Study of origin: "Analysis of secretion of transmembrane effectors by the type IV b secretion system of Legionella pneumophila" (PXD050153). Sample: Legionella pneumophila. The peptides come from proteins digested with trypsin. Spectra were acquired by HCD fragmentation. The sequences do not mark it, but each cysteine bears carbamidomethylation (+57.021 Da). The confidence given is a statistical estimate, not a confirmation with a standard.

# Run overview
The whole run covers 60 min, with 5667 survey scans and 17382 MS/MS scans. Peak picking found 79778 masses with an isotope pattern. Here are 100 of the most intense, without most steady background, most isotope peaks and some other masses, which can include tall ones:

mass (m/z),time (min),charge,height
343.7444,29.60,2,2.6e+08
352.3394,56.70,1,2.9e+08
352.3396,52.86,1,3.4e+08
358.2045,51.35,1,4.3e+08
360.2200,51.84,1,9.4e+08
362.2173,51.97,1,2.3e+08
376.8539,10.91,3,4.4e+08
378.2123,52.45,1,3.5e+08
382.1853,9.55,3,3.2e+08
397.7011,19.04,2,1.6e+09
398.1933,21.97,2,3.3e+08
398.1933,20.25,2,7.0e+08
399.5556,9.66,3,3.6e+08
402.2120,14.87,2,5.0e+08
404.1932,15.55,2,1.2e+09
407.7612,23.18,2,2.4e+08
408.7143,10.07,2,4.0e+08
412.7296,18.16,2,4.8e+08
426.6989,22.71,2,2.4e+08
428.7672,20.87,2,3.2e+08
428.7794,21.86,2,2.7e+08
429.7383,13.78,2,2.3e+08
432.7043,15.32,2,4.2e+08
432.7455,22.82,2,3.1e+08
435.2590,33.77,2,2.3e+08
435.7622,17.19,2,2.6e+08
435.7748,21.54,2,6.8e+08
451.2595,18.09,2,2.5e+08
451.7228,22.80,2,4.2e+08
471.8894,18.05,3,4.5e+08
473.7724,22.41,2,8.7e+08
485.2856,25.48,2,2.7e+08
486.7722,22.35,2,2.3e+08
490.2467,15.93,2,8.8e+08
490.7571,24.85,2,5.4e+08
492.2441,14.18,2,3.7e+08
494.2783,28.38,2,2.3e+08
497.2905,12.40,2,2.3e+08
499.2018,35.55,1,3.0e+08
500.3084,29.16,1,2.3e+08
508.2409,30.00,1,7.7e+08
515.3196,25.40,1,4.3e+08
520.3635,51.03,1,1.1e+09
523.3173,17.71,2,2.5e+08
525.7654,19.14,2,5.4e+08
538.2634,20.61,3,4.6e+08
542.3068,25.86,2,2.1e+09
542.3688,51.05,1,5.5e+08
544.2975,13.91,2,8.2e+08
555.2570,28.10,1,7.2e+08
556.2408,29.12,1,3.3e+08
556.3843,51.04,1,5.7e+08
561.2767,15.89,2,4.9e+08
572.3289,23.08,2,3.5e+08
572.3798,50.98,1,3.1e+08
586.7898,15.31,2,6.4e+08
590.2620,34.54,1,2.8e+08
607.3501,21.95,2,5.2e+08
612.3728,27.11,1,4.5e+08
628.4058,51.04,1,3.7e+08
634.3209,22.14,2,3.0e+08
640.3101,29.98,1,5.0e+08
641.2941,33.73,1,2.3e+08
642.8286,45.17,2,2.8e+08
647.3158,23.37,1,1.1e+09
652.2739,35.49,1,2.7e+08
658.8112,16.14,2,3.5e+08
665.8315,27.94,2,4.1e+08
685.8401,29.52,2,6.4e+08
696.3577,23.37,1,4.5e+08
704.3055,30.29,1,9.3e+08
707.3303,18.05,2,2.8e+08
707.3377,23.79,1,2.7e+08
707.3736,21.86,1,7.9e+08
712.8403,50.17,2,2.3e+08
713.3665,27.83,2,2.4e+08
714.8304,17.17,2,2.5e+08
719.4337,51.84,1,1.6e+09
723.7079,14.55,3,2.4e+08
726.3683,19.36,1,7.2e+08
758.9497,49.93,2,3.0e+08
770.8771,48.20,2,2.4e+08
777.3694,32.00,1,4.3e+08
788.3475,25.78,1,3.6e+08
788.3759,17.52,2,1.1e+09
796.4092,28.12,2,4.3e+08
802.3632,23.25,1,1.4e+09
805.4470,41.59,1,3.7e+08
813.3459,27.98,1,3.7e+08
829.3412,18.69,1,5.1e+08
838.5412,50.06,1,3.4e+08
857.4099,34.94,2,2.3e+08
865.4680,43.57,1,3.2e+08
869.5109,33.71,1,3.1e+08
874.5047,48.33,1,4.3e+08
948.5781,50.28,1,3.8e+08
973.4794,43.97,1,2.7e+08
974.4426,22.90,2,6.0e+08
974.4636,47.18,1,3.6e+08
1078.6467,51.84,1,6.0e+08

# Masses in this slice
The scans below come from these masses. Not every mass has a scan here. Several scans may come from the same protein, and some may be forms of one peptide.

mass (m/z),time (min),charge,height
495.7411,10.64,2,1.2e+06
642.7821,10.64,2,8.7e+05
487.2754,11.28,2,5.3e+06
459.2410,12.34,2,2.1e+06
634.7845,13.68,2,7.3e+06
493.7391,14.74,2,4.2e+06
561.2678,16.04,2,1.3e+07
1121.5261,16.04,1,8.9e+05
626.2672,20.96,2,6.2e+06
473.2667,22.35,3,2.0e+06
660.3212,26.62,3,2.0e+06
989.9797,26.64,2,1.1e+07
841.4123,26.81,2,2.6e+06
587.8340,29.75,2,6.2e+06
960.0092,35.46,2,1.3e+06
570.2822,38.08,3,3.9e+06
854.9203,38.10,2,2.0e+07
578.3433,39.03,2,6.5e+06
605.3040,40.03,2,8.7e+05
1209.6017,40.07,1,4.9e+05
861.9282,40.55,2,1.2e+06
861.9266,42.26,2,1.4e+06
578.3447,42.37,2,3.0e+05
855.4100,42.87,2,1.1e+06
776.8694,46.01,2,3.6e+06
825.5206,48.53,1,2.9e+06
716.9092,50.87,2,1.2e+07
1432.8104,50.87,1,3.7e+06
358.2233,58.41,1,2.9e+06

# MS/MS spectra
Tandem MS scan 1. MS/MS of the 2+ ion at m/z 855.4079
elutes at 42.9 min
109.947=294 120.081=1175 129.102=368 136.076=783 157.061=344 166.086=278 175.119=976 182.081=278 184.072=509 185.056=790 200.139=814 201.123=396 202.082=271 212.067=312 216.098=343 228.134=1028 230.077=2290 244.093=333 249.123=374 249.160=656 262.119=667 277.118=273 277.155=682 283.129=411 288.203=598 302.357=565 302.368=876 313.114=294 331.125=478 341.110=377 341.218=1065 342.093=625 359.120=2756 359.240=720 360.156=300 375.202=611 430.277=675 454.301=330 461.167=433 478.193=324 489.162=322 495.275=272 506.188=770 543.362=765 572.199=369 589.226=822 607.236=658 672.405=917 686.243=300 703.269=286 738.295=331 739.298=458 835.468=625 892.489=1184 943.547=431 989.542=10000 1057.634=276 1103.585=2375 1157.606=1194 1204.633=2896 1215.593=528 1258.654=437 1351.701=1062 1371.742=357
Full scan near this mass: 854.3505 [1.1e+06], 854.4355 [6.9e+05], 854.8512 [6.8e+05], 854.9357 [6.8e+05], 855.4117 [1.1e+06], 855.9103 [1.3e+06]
Explained peaks:
  120.081 imm. F
  136.076 imm. Y
  175.119 y1
  202.082 a2
  212.067 b2-H2O
  216.098 internal-TN
  230.077 b2
  249.123 internal-FT
  277.118 internal-EF
  288.203 y2
  331.125 a3
  341.110 b3-H2O
  342.093 b3-NH3
  359.120 b3
  359.240 y3
  430.277 y4
  478.193 a4
  489.162 b4-NH3
  495.275 y9^2
  506.188 b4
  543.362 y5
  589.226 b5-H2O
  607.236 b5
  672.405 y6
  703.269 b6-H2O
  835.468 y7
  892.489 y8
  989.542 y9
  1103.585 y10
  1204.633 y11
  1351.701 y12
Proposed peptide: NN[Deamidated]EFTNPGYELAALR - tentative; N[Deamidated]NEFTNPGYELAALR - tentative
Protein: Helix-turn-helix domain-containing protein (JBJ86_03145, A0AAN5SZX5)

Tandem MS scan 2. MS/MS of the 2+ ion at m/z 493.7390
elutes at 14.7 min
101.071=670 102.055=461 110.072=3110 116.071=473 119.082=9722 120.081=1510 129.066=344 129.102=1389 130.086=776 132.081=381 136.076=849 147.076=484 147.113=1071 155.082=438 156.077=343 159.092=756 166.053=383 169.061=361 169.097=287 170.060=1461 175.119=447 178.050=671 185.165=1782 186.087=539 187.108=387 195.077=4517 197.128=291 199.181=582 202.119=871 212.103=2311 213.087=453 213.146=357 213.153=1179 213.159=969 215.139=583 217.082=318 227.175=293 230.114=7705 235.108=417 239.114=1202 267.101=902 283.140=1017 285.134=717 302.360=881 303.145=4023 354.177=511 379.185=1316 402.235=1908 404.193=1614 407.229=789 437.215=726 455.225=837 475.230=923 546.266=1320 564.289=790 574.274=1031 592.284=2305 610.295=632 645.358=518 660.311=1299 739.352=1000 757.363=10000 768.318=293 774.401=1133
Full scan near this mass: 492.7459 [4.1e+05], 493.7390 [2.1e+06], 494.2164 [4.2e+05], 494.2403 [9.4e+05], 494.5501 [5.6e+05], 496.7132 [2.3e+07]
Explained peaks:
  101.071 imm. Q
  110.072 imm. H
  120.081 imm. F
  186.087 internal-NA
  202.119 a2
  212.103 b2-H2O
  213.087 b2-NH3
  230.114 b2
  239.114 internal-TH
  283.140 internal-PNA
  285.134 y2-H2O
  303.145 y2
  354.177 internal-PNAA
  379.185 y7^2
  404.193 y3
  455.225 internal-PNAAT
  475.230 y4
  546.266 y5
  592.284 internal-PNAATH
  660.311 y6
  739.352 y7-H2O
  757.363 y7
Proposed peptide: TQPNAATHF - firm
Protein: Multidrug resistance protein (lpg0720, Q5ZXL1)

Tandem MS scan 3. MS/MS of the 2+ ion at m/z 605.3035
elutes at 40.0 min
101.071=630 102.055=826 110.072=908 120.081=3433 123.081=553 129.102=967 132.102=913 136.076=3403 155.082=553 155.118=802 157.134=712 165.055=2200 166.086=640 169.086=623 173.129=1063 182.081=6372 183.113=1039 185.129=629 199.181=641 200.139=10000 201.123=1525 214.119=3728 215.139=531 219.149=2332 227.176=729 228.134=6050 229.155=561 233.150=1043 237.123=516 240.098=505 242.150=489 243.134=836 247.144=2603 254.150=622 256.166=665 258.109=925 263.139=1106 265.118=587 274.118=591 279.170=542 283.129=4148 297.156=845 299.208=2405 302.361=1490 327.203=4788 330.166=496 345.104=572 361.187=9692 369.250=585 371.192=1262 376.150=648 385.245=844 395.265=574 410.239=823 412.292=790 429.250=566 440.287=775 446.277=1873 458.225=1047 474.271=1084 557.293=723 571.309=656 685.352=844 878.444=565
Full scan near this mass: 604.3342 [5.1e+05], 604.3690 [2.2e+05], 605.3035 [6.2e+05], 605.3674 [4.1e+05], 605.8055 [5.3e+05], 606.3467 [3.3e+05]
Explained peaks:
  101.071 imm. Q
  102.055 imm. E
  136.076 imm. Y
  182.081 y1
  200.139 a2
  228.134 b2
  265.118 y2-H2O
  283.129 y2
  297.156 b3-H2O
  330.166 internal-SLE
  371.192 internal-LEQ
  410.239 b4-H2O
  458.225 internal-SLEQ
  557.293 b5
  685.352 b6
Proposed peptide: NISLEQIETY - firm
Protein: D-xylose (Galactose, arabinose)-proton symporter (ywtG, A0A378K0Z9)

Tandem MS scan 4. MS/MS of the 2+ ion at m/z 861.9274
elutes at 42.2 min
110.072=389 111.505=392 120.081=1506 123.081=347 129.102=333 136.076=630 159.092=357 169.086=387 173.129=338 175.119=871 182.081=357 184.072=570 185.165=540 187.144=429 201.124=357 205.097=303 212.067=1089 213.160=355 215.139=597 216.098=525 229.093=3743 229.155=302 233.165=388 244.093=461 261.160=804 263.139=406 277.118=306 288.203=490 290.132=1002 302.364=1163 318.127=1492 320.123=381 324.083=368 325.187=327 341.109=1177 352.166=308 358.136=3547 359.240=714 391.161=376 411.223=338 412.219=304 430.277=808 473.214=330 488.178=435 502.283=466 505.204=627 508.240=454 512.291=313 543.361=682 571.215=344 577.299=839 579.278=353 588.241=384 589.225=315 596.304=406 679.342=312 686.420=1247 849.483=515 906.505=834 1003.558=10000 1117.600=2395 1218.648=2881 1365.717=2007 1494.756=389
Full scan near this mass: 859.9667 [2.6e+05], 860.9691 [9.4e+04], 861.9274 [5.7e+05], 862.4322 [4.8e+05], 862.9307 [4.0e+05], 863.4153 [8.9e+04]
Explained peaks:
  120.081 imm. F
  136.076 imm. Y
  175.119 y1
  212.067 b2-NH3
  216.098 internal-TN
  229.093 b2
  244.093 internal-NE
  277.118 internal-EF
  288.203 y2
  341.109 b3-NH3
  358.136 b3
  359.240 y3
  391.161 internal-NEF
  430.277 y4
  488.178 b4-NH3
  502.283 y9^2
  505.204 b4
  543.361 y5
  588.241 b5-H2O
  589.225 b5-NH3
  686.420 y6
  849.483 y7
  906.505 y8
  1003.558 y9
  1117.600 y10
  1218.648 y11
  1365.717 y12
  1494.756 y13
Proposed peptide: NNEFTNPGYE[Methyl]LAALR - good
Protein: Helix-turn-helix domain-containing protein (JBJ86_03145, A0AAN5SZX5)

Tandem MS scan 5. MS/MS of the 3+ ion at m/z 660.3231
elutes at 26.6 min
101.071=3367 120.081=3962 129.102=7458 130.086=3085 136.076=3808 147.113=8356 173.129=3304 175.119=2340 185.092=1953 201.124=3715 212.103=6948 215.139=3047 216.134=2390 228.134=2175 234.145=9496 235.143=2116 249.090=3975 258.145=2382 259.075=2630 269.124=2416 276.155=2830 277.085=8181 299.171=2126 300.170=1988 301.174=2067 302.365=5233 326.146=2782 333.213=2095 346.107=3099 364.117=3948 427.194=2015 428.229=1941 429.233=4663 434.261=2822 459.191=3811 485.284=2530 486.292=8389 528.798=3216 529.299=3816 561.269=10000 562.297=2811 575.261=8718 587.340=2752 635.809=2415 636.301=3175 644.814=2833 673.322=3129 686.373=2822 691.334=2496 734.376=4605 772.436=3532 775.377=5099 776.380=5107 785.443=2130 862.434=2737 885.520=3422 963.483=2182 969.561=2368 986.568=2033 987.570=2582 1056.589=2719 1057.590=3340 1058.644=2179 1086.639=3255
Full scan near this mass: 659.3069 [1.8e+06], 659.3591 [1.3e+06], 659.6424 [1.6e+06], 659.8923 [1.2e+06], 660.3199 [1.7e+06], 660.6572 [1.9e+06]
Explained peaks:
  101.071 imm. Q
  129.102 y1-H2O
  130.086 y1-NH3
  147.113 y1
  249.090 a2
  258.145 y2-H2O
  259.075 b2-H2O
  276.155 y2
  277.085 b2
  326.146 internal-PNN
  346.107 b3-H2O
  364.117 b3
  427.194 internal-TPNN
  459.191 b4-H2O
  486.292 y4
  587.340 y5
  635.809 y11-H2O^2
  636.301 y11-NH3^2
  644.814 y11^2
  673.322 b6-H2O
  691.334 b6
  734.376 y6
  862.434 y7
  963.483 y8
Proposed peptide: M[Oxidation]ESLLTPNNTQM[Oxidation]TPLEK - firm
Protein: Helix-turn-helix domain-containing protein (JBJ86_03145, A0AAN5SZX5)

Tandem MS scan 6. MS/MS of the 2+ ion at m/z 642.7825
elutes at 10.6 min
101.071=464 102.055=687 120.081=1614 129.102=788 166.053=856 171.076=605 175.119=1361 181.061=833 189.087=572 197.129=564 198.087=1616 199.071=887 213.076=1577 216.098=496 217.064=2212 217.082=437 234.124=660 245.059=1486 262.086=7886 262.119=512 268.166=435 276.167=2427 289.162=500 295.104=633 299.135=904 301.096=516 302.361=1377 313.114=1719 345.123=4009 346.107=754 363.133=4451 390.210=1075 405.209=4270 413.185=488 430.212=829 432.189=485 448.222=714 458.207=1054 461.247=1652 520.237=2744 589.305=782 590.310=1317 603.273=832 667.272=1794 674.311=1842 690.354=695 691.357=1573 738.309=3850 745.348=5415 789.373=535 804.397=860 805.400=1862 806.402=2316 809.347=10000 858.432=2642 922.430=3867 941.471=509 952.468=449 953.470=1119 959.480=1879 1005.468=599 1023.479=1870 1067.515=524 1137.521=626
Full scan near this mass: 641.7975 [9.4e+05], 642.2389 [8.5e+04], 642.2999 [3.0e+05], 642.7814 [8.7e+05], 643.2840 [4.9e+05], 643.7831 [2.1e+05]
Explained peaks:
  102.055 imm. E
  175.119 y1
  198.087 b2-CH4SO
  216.098 internal-NT
  245.059 b2-NH3
  262.086 b2
  276.167 y2
  299.135 b3-CH4SO
  345.123 b3-H2O
  346.107 b3-NH3
  363.133 b3
  405.209 y3
  458.207 b4-H2O
  520.237 y4
  603.273 y5-CH4SO
  667.272 y5
  674.311 y6-CH4SO
  738.309 y6
  745.348 y7-CH4SO
  809.347 y7
  858.432 y8-CH4SO
  922.430 y8
  959.480 y9-CH4SO
  1005.468 y9-H2O
  1023.479 y9
  1137.521 y10
Proposed peptide: M[Oxidation]NTIAAM[Oxidation]DETR - firm
Protein: Helix-turn-helix domain-containing protein (JBJ86_03145, A0AAN5SZX5)

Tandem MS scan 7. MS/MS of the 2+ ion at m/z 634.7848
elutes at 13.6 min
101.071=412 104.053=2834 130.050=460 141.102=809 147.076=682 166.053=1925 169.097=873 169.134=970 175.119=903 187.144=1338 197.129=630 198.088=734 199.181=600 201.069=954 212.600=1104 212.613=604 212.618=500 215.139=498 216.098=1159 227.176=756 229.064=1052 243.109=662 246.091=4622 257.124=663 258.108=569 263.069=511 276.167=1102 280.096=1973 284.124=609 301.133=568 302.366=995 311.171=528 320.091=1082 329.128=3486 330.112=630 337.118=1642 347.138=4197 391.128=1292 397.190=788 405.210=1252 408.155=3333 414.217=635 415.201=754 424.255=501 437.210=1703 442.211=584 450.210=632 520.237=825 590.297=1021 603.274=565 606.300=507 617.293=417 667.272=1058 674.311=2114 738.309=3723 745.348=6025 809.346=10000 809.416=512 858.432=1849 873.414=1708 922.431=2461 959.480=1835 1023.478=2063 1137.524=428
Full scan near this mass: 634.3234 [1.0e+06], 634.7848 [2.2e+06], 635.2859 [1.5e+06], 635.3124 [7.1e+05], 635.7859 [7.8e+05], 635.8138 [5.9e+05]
Against scan 6, the neutral mass is about 16.00 Da lighter. Recurring here: scan 6's y3, y4, y5, y6, y7, y8, y9 and y10. Moved by the same mass: scan 6's b2 to 246.091, b3 to 347.138.
Explained peaks:
  104.053 imm. M
  175.119 y1
  187.144 internal-TI-CO
  197.129 internal-TI-H2O
  198.088 internal-NT-H2O
  215.139 internal-TI
  216.098 internal-NT
  229.064 b2-NH3
  246.091 b2
  263.069 internal-M[Oxidation]D
  276.167 y2
  329.128 b3-H2O
  330.112 b3-NH3
  347.138 b3
  405.210 y3
  442.211 b4-H2O
  520.237 y4
  603.274 y5-CH4SO
  667.272 y5
  674.311 y6-CH4SO
  738.309 y6
  745.348 y7-CH4SO
  809.346 y7
  858.432 y8-CH4SO
  922.431 y8
  959.480 y9-CH4SO
  1023.478 y9
  1137.524 y10
Proposed peptide: MNTIAAM[Oxidation]DETR - firm
Protein: Helix-turn-helix domain-containing protein (JBJ86_03145, A0AAN5SZX5)

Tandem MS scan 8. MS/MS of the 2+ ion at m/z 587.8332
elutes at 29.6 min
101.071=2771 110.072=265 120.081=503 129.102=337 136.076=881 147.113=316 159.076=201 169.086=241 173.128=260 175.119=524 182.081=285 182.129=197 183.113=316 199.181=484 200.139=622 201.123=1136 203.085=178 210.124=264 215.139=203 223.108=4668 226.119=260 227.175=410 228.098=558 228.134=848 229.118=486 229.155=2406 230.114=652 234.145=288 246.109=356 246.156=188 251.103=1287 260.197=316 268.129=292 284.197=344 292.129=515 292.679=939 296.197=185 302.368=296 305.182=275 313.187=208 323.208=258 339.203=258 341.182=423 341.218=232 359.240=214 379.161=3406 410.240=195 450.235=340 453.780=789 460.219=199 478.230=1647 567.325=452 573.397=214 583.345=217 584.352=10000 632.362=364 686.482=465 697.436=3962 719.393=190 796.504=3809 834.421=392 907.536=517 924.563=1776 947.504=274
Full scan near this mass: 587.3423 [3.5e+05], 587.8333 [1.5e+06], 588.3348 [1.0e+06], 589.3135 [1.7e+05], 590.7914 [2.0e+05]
Explained peaks:
  101.071 imm. Q
  136.076 imm. Y
  175.119 y1
  200.139 internal-QV-CO
  223.108 a2
  226.119 internal-PQ
  228.134 internal-QV
  246.156 y2
  251.103 b2
  292.129 internal-YQ
  292.679 y5^2
  313.187 internal-QLA
  339.203 internal-IPQ
  341.218 internal-QVI
  359.240 y3
  379.161 b3
  410.240 internal-PQLA
  450.235 a4
  460.219 b4-H2O
  478.230 b4
  567.325 y5-NH3
  584.352 y5
  697.436 y6
  796.504 y7
  907.536 y8-NH3
  924.563 y8
Proposed peptide: SYQVIPQLAR - firm
Protein: Multidrug resistance protein (lpg0720, Q5ZXL1)

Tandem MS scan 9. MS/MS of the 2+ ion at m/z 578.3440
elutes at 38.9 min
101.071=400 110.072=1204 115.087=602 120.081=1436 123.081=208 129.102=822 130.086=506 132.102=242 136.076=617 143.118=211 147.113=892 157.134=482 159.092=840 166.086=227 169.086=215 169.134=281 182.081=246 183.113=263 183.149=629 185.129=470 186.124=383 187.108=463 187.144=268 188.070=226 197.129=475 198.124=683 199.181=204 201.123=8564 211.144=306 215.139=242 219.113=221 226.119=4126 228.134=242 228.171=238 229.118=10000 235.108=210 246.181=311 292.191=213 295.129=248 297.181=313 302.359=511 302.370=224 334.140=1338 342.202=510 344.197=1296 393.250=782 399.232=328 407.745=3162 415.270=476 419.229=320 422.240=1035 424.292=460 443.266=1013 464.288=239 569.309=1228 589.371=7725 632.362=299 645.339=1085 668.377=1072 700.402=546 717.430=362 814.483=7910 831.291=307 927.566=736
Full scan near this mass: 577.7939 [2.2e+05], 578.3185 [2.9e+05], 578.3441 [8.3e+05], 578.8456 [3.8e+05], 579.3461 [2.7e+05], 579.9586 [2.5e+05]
Explained peaks:
  101.071 imm. Q
  120.081 imm. F
  129.102 y1-H2O
  130.086 y1-NH3
  147.113 y1
  169.134 internal-PV-CO
  183.149 internal-LP-CO
  197.129 internal-PV
  198.124 internal-PQ-CO
  201.123 a2
  211.144 internal-LP
  226.119 internal-PQ
  228.171 y2-H2O
  229.118 b2
  246.181 y2
  342.202 b3
  344.197 internal-PVF
  393.250 y3
  399.232 y7-NH3^2
  407.745 y7^2
  422.240 internal-PQPV
  443.266 internal-PVFV
  464.288 y8^2
  569.309 internal-PQPVF
  589.371 y5
  668.377 internal-PQPVFV
  700.402 y6-NH3
  717.430 y6
  814.483 y7
  927.566 y8
Proposed peptide: DLLPQPVFVK - firm
Protein: Helix-turn-helix domain-containing protein (JBJ86_03145, A0AAN5SZX5)

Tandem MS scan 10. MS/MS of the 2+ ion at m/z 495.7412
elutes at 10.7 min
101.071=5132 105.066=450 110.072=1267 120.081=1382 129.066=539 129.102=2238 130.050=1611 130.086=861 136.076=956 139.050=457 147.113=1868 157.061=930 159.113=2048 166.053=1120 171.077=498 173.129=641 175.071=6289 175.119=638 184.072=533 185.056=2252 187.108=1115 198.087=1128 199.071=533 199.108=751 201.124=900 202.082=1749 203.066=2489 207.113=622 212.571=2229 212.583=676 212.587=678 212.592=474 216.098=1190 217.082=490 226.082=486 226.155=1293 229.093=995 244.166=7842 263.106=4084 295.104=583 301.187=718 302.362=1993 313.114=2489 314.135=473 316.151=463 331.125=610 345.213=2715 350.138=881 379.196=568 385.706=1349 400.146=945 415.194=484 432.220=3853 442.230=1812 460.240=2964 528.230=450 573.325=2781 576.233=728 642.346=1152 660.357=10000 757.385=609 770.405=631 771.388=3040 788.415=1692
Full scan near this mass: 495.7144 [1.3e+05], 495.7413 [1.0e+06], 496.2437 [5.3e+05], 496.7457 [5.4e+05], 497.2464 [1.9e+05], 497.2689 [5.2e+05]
Explained peaks:
  101.071 imm. Q
  129.102 y1-H2O
  130.086 y1-NH3
  147.113 y1
  173.129 internal-SI-CO
  175.071 a2
  185.056 b2-H2O
  198.087 internal-SQ-H2O
  199.071 internal-DT-H2O
  199.108 internal-TP
  201.124 internal-SI
  203.066 b2
  216.098 internal-SQ
  217.082 internal-DT
  226.155 y2-H2O
  244.166 y2
  313.114 b3-H2O
  314.135 internal-DTP
  316.151 internal-SID
  331.125 b3
  345.213 y3
  385.706 y7-H2O^2
  400.146 b4-H2O
  442.230 y4-H2O
  460.240 y4
  573.325 y5
  642.346 y6-H2O
  660.357 y6
  770.405 y7-H2O
  771.388 y7-NH3
  788.415 y7
Proposed peptide: DSQSIDTPK - firm
Protein: Helix-turn-helix domain-containing protein (JBJ86_03145, A0AAN5SZX5)

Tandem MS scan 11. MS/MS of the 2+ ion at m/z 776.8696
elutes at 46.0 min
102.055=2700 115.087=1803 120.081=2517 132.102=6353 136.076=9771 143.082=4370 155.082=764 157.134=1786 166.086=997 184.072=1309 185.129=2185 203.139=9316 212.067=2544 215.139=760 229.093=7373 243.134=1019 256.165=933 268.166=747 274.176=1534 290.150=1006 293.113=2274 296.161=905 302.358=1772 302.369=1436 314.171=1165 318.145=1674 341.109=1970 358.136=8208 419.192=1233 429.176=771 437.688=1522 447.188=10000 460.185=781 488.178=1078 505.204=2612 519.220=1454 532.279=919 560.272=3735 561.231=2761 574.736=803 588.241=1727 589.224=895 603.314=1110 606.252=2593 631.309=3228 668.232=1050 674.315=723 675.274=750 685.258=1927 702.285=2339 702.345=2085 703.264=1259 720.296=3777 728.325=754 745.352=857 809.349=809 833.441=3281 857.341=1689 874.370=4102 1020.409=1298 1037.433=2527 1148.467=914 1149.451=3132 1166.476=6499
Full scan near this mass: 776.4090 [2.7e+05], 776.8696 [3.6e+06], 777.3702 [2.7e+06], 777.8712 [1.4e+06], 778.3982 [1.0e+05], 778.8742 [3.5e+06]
Relative to scan 4, the neutral mass is about 170.12 Da lighter. Shared peaks include that scan's b2, b3 and b4. Moved by the same mass: that scan's y9 to 833.441 (y8 here).
Explained peaks:
  102.055 imm. E
  115.087 internal-AA-CO
  120.081 imm. F
  132.102 y1
  136.076 imm. Y
  143.082 internal-AA
  155.082 internal-PG
  185.129 y2-H2O
  203.139 y2
  212.067 b2-NH3
  215.139 internal-EL-CO
  229.093 b2
  243.134 internal-EL
  256.165 y3-H2O
  274.176 y3
  293.113 internal-YE
  296.161 internal-ELA-H2O
  314.171 internal-ELA
  318.145 internal-PGY
  341.109 b3-NH3
  358.136 b3
  447.188 internal-PGYE
  488.178 b4-NH3
  505.204 b4
  560.272 internal-PGYEL
  588.241 b5-H2O
  589.224 b5-NH3
  606.252 b5
  631.309 internal-PGYELA
  702.285 b6-H2O
  703.264 b6-NH3
  720.296 b6
  833.441 y8
  857.341 b8-NH3
  874.370 b8
  1020.409 b9-NH3
  1037.433 b9
  1148.467 b10-H2O
  1149.451 b10-NH3
  1166.476 b10
Proposed peptide: NNEFTNPGYELAAL - firm
Protein: Helix-turn-helix domain-containing protein (JBJ86_03145, A0AAN5SZX5)

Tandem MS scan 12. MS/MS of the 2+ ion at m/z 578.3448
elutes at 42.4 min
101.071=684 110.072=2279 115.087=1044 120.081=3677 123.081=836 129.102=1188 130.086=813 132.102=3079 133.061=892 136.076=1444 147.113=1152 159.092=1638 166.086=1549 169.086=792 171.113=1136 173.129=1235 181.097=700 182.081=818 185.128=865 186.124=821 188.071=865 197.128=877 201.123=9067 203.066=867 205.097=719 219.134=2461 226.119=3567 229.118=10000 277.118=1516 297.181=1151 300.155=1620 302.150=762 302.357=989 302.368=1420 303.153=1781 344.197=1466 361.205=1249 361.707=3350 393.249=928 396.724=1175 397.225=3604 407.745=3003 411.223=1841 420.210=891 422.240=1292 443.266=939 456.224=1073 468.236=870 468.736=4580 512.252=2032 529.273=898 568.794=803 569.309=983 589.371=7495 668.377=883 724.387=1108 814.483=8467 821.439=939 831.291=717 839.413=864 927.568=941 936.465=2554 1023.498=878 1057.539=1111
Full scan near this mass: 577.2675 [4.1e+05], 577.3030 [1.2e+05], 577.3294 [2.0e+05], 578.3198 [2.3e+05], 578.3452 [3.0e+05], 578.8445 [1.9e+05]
The same precursor as scan 9, but 3 min later. The peaks in common include that scan's b2, y1, y3, y5, y7, y7^2 and y8.
Explained peaks:
  101.071 imm. Q
  120.081 imm. F
  129.102 y1-H2O
  130.086 y1-NH3
  147.113 y1
  201.123 a2
  229.118 b2
  344.197 internal-PVF
  393.249 y3
  407.745 y7^2
  422.240 internal-PQPV
  443.266 internal-PVFV
  569.309 internal-PQPVF
  589.371 y5
  668.377 internal-PQPVFV
  814.483 y7
  927.568 y8
Proposed peptide: DLLPQPVFVK - firm
Protein: Helix-turn-helix domain-containing protein (JBJ86_03145, A0AAN5SZX5)

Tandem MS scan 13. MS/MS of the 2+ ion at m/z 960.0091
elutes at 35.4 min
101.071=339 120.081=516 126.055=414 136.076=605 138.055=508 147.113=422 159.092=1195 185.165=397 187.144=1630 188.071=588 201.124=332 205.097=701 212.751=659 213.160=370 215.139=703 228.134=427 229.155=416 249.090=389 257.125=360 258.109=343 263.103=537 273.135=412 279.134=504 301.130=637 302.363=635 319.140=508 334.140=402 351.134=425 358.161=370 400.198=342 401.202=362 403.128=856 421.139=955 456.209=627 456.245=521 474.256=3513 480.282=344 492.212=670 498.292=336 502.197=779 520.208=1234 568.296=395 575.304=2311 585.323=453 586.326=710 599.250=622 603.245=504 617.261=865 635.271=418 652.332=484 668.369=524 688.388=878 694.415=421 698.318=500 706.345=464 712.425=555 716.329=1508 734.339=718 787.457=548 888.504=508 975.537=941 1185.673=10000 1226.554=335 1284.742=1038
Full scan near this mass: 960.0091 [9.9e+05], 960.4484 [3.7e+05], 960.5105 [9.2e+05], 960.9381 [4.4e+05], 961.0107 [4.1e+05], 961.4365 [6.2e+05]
Explained peaks:
  147.113 y1
  185.165 internal-VI-CO
  187.144 a2
  201.124 internal-LS
  213.160 internal-VI
  215.139 b2
  249.090 internal-TM[Oxidation]
  421.139 internal-N[Deamidated]GTM[Oxidation]
  456.245 y4-H2O
  474.256 y4
  498.292 internal-PLSTV
  575.304 y5
  617.261 b6-H2O
  635.271 b6
  688.388 y6
  706.345 a7
  716.329 b7-H2O
  734.339 b7
  787.457 y7
  888.504 y8
  975.537 y9
  1185.673 y11
  1284.742 y12
Proposed peptide: TLN[Deamidated]GTM[Oxidation]VPLSTVITPTEK - good
Protein: Multidrug resistance protein (lpg0720, Q5ZXL1)

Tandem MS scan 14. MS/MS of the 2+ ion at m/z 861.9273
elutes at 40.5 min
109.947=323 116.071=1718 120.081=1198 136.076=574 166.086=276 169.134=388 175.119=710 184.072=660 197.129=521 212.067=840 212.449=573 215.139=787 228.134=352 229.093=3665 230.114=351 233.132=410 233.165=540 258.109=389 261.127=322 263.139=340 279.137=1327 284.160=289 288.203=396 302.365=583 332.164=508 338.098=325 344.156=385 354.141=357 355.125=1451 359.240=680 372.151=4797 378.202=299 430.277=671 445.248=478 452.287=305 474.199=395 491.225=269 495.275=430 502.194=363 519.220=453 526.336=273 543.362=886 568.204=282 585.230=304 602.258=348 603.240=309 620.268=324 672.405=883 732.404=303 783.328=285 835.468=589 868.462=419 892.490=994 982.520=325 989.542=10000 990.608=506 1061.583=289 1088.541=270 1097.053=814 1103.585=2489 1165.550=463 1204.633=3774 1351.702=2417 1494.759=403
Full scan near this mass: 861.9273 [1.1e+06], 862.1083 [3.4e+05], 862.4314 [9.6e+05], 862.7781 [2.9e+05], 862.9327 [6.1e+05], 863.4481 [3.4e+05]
Same precursor as scan 4, but 2 min earlier. A modification may sit on another residue here, which would move the fragments between the two sites. Recurring here: that scan's b2, y1, y2, y3, y4, y5 and y13.
Explained peaks:
  120.081 imm. F
  136.076 imm. Y
  175.119 y1
  212.067 b2-NH3
  229.093 b2
  230.114 internal-NE[Methyl]-CO
  258.109 internal-NE[Methyl]
  288.203 y2
  344.156 a3
  354.141 b3-H2O
  355.125 b3-NH3
  359.240 y3
  372.151 b3
  430.277 y4
  491.225 a4
  495.275 y9^2
  502.194 b4-NH3
  519.220 b4
  526.336 y5-NH3
  543.362 y5
  602.258 b5-H2O
  603.240 b5-NH3
  620.268 b5
  672.405 y6
  835.468 y7
  892.490 y8
  989.542 y9
  1103.585 y10
  1204.633 y11
  1351.702 y12
  1494.759 y13
Proposed peptide: NNE[Methyl]FTNPGYELAALR - good
Protein: Helix-turn-helix domain-containing protein (JBJ86_03145, A0AAN5SZX5)

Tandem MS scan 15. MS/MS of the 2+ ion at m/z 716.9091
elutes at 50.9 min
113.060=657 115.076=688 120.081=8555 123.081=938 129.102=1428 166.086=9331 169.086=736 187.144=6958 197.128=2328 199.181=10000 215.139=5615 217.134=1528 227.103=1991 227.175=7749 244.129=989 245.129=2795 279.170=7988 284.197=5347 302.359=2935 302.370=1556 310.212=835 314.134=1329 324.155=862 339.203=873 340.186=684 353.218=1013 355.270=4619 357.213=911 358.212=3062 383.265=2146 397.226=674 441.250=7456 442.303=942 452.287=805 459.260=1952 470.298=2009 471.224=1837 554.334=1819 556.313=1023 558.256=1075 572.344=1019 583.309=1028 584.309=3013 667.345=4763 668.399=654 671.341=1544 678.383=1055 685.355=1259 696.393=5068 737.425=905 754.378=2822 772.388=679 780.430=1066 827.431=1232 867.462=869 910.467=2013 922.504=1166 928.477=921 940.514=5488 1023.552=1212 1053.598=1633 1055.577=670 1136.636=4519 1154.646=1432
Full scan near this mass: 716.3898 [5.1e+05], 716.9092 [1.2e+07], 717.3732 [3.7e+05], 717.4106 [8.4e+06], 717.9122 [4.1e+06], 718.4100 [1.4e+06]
Explained peaks:
  120.081 imm. F
  166.086 y1
  187.144 internal-LT-CO
  197.128 internal-LT-H2O
  199.181 a2
  215.139 internal-LT
  217.134 internal-PF-CO
  227.103 internal-PE
  227.175 b2
  244.129 internal-GVS
  245.129 internal-PF
  279.170 y2
  284.197 b3
  314.134 internal-SPE
  324.155 internal-PEP
  355.270 a4
  357.213 internal-LGVS
  358.212 internal-PFL
  383.265 b4
  442.303 a5
  452.287 b5-H2O
  459.260 internal-PFLT
  470.298 b5
  471.224 internal-PEPF
  572.344 internal-PFLTL
  584.309 internal-PEPFL
  668.399 a7
  678.383 b7-H2O
  685.355 internal-PEPFLT
  696.393 b7
  737.425 y6
  922.504 b9-H2O
  940.514 b9
  1053.598 b10
  1136.636 b11-H2O
  1154.646 b11
Proposed peptide: LLGVSPEPFLTLF - firm
Protein: Helix-turn-helix domain-containing protein (JBJ86_03145, A0AAN5SZX5)

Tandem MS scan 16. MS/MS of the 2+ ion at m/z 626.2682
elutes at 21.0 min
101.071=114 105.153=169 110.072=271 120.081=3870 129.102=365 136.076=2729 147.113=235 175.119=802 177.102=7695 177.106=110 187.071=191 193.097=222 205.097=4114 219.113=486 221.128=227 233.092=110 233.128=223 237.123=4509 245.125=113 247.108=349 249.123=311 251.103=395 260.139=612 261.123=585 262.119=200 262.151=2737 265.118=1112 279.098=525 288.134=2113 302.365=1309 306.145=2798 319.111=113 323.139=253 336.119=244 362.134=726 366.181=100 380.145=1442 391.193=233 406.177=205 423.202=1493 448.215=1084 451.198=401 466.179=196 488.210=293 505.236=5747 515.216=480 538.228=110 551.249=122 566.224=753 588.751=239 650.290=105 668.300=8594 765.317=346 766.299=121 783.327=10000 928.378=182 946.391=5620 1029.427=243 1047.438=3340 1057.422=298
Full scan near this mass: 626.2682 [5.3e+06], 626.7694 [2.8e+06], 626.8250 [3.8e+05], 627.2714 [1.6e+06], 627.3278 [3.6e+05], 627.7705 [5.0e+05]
Explained peaks:
  120.081 imm. F
  136.076 imm. Y
  175.119 y1
  177.102 a2
  187.071 internal-GE
  205.097 b2
  221.128 internal-FT-CO
  237.123 internal-TY-CO
  245.125 y2-NH3
  247.108 internal-TY-H2O
  249.123 internal-FT
  251.103 internal-YD-CO
  262.151 y2
  265.118 internal-TY
  279.098 internal-YD
  288.134 b3-H2O
  306.145 b3
  336.119 internal-DYG
  362.134 internal-TYD-H2O
  380.145 internal-TYD
  391.193 y3
  448.215 y4
  451.198 b4-H2O
  488.210 y5-NH3
  505.236 y5
  515.216 y9-H2O^2
  566.224 b5-H2O
  588.751 y10-H2O^2
  650.290 y6-H2O
  668.300 y6
  765.317 y7-H2O
  766.299 y7-NH3
  783.327 y7
  928.378 y8-H2O
  946.391 y8
  1029.427 y9-H2O
  1047.438 y9
Proposed peptide: GFTYDYGGESR - firm
Protein: Multidrug resistance protein (lpg0720, Q5ZXL1)

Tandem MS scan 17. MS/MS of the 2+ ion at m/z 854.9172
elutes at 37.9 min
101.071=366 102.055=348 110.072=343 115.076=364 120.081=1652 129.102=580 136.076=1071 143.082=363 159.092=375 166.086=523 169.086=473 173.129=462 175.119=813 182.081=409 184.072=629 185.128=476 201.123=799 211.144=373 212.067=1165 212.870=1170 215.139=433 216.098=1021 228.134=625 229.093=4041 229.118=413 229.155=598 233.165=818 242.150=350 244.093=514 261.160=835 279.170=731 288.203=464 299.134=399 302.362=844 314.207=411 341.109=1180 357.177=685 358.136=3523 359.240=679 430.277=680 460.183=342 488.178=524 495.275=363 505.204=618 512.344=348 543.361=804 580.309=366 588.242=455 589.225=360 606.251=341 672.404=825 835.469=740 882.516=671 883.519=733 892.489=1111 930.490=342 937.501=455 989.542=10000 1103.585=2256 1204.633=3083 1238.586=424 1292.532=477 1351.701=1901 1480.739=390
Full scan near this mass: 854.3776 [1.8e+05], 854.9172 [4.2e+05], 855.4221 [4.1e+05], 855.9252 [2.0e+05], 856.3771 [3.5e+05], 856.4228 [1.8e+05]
Relative to scan 14, this peptide measures about 14.02 Da lighter. Shared peaks include scan 14's y6, y7, y8, y9, y9^2, y10, y11 and y12. Shifted by that mass: scan 14's b3 to 358.136, b4 to 505.204, b5 to 606.251, y13 to 1480.739.
Explained peaks:
  102.055 imm. E
  120.081 imm. F
  136.076 imm. Y
  143.082 internal-AA
  175.119 y1
  185.128 internal-LA
  212.067 b2-NH3
  216.098 internal-TN
  229.093 b2
  244.093 internal-NE
  288.203 y2
  341.109 b3-NH3
  358.136 b3
  359.240 y3
  430.277 y4
  488.178 b4-NH3
  495.275 y9^2
  505.204 b4
  543.361 y5
  588.242 b5-H2O
  589.225 b5-NH3
  606.251 b5
  672.404 y6
  835.469 y7
  892.489 y8
  989.542 y9
  1103.585 y10
  1204.633 y11
  1351.701 y12
  1480.739 y13
Proposed peptide: NNEFTNPGYELAALR - firm
Protein: Helix-turn-helix domain-containing protein (JBJ86_03145, A0AAN5SZX5)

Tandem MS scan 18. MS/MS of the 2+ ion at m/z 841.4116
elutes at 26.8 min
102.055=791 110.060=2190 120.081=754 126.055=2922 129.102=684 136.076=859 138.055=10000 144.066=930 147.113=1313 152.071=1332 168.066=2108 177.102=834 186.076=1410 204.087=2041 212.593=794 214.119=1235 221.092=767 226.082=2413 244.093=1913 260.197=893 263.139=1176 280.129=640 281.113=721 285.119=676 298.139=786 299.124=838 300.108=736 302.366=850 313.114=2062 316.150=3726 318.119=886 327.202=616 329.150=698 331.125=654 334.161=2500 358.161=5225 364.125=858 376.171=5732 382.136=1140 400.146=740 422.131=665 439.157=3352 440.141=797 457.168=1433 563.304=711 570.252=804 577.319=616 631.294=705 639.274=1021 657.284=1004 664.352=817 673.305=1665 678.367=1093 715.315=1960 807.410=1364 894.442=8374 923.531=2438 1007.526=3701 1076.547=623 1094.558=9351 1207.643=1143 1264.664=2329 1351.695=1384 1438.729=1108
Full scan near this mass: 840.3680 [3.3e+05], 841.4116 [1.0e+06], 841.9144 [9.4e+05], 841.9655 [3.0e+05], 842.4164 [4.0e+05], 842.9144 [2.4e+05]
Explained peaks:
  102.055 a1
  129.102 y1-H2O
  147.113 y1
  226.082 b2-H2O
  244.093 b2
  260.197 y2
  313.114 b3-H2O
  331.125 b3
  400.146 b4-H2O
  457.168 b5-H2O
  570.252 b6-H2O
  577.319 y5
  657.284 b7-H2O
  678.367 y6
  807.410 y7
  894.442 y8
  1007.526 y9
  1076.547 y10-H2O
  1094.558 y10
  1207.643 y11
  1264.664 y12
  1351.695 y13
  1438.729 y14
Proposed peptide: ENSSGLSISETSTEIK - tentative; ENSSGLSISETTSEIK - speculative

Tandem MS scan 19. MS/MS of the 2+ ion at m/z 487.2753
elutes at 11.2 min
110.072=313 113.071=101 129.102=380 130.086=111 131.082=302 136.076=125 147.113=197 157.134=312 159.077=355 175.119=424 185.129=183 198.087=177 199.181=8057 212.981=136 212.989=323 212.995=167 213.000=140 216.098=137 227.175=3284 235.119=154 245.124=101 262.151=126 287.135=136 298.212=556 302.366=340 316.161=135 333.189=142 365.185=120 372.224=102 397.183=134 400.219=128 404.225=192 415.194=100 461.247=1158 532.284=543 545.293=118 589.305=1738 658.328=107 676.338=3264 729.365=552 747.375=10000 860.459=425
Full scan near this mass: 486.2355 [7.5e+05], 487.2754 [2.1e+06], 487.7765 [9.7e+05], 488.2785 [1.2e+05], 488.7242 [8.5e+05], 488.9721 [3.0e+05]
Explained peaks:
  131.082 internal-AS-CO
  157.134 internal-IA-CO
  159.077 internal-AS
  175.119 y1
  185.129 internal-IA
  198.087 internal-ASG-H2O
  199.181 a2
  216.098 internal-ASG
  227.175 b2
  245.124 y2-NH3
  262.151 y2
  287.135 internal-ASGA
  298.212 b3
  316.161 y3-NH3
  333.189 y3
  365.185 y9-H2O^2
  404.225 y4
  461.247 y5
  532.284 y6
  589.305 y7
  658.328 y8-H2O
  676.338 y8
  729.365 y9-H2O
  747.375 y9
  860.459 y10
Proposed peptide: LIASGAGAASR - firm
Protein: Multidrug resistance protein (lpg0720, Q5ZXL1)

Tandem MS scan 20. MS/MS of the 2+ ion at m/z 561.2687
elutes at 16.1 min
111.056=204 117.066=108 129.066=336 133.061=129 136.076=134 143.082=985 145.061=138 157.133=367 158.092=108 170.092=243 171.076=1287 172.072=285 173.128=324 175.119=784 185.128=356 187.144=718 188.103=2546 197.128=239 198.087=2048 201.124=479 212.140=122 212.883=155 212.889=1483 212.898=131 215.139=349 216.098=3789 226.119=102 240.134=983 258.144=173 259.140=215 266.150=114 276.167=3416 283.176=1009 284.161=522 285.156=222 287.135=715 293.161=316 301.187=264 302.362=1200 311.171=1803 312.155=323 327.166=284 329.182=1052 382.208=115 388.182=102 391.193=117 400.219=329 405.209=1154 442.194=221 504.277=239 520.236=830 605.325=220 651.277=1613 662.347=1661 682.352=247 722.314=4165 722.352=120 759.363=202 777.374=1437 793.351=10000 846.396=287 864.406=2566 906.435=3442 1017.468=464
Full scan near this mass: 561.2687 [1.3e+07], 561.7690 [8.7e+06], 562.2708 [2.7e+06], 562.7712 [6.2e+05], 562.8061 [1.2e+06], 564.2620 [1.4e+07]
Relative to scan 7, this peptide measures about 147.03 Da lighter. The peaks in common include that scan's y1, y2, y3 and y4.
Explained peaks:
  143.082 internal-AA
  157.133 internal-IA-CO
  158.092 y1-NH3
  175.119 y1
  185.128 internal-IA
  187.144 internal-TI-CO
  188.103 a2
  197.128 internal-TI-H2O
  198.087 b2-H2O
  215.139 internal-TI
  216.098 b2
  259.140 y2-NH3
  276.167 y2
  301.187 a3
  311.171 b3-H2O
  312.155 b3-NH3
  329.182 b3
  382.208 b4-H2O
  388.182 y3-NH3
  400.219 b4
  405.209 y3
  520.236 y4
  651.277 y5
  722.314 y6
  793.351 y7
  906.435 y8
Proposed peptide: NTIAAMDETR - firm
Protein: Helix-turn-helix domain-containing protein (JBJ86_03145, A0AAN5SZX5)

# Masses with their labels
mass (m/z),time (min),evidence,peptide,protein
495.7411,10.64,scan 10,DSQSIDTPK,Helix-turn-helix domain-containing protein (A0AAN5SZX5)
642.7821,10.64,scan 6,M[Oxidation]NTIAAM[Oxidation]DETR,Helix-turn-helix domain-containing protein (A0AAN5SZX5)
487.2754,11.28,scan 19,LIASGAGAASR,Multidrug resistance protein (Q5ZXL1)
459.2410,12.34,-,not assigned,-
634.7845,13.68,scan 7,MNTIAAM[Oxidation]DETR,Helix-turn-helix domain-containing protein (A0AAN5SZX5)
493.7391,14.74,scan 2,TQPNAATHF,Multidrug resistance protein (Q5ZXL1)
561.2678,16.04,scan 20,NTIAAMDETR,Helix-turn-helix domain-containing protein (A0AAN5SZX5)
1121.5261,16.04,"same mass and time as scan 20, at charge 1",NTIAAMDETR,Helix-turn-helix domain-containing protein (A0AAN5SZX5)
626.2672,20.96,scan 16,GFTYDYGGESR,Multidrug resistance protein (Q5ZXL1)
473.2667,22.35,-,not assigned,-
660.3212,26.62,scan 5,M[Oxidation]ESLLTPNNTQM[Oxidation]TPLEK,Helix-turn-helix domain-containing protein (A0AAN5SZX5)
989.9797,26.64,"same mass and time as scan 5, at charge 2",M[Oxidation]ESLLTPNNTQM[Oxidation]TPLEK,Helix-turn-helix domain-containing protein (A0AAN5SZX5)
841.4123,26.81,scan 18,ENSSGLSISETSTEIK (only a guess),-
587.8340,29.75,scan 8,SYQVIPQLAR,Multidrug resistance protein (Q5ZXL1)
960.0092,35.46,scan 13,TLN[Deamidated]GTM[Oxidation]VPLSTVITPTEK,Multidrug resistance protein (Q5ZXL1)
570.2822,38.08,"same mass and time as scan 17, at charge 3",NNEFTNPGYELAALR,Helix-turn-helix domain-containing protein (A0AAN5SZX5)
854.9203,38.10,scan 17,NNEFTNPGYELAALR,Helix-turn-helix domain-containing protein (A0AAN5SZX5)
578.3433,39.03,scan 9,DLLPQPVFVK,Helix-turn-helix domain-containing protein (A0AAN5SZX5)
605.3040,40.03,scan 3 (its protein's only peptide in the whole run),NISLEQIETY,ywtG (rests on one peptide)
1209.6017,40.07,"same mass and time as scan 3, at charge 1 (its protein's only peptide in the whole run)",NISLEQIETY,ywtG (rests on one peptide)
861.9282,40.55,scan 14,NNE[Methyl]FTNPGYELAALR,Helix-turn-helix domain-containing protein (A0AAN5SZX5)
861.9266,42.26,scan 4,NNEFTNPGYE[Methyl]LAALR,Helix-turn-helix domain-containing protein (A0AAN5SZX5)
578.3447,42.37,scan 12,DLLPQPVFVK,Helix-turn-helix domain-containing protein (A0AAN5SZX5)
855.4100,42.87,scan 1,NN[Deamidated]EFTNPGYELAALR (site uncertain),Helix-turn-helix domain-containing protein (A0AAN5SZX5)
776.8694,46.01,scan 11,NNEFTNPGYELAAL,Helix-turn-helix domain-containing protein (A0AAN5SZX5)
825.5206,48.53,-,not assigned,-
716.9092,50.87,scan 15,LLGVSPEPFLTLF,Helix-turn-helix domain-containing protein (A0AAN5SZX5)
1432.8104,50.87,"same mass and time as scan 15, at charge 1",LLGVSPEPFLTLF,Helix-turn-helix domain-containing protein (A0AAN5SZX5)
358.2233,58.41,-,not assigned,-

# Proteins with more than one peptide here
- Scans 1, 4, 5, 6, 7, 9, 10, 11, 12, 14, 15, 17 and 20: 8 peptides of Helix-turn-helix domain-containing protein (JBJ86_03145, A0AAN5SZX5). These scans cover residues 1-26, 56-65, 74-86, 139-147 and 170-186 of its 189 residues.
- Scans 2, 8, 13, 16 and 19: 5 peptides of Multidrug resistance protein (lpg0720, Q5ZXL1). These scans cover residues 738-747, 763-789, 825-835 and 961-971 of its 1015 residues.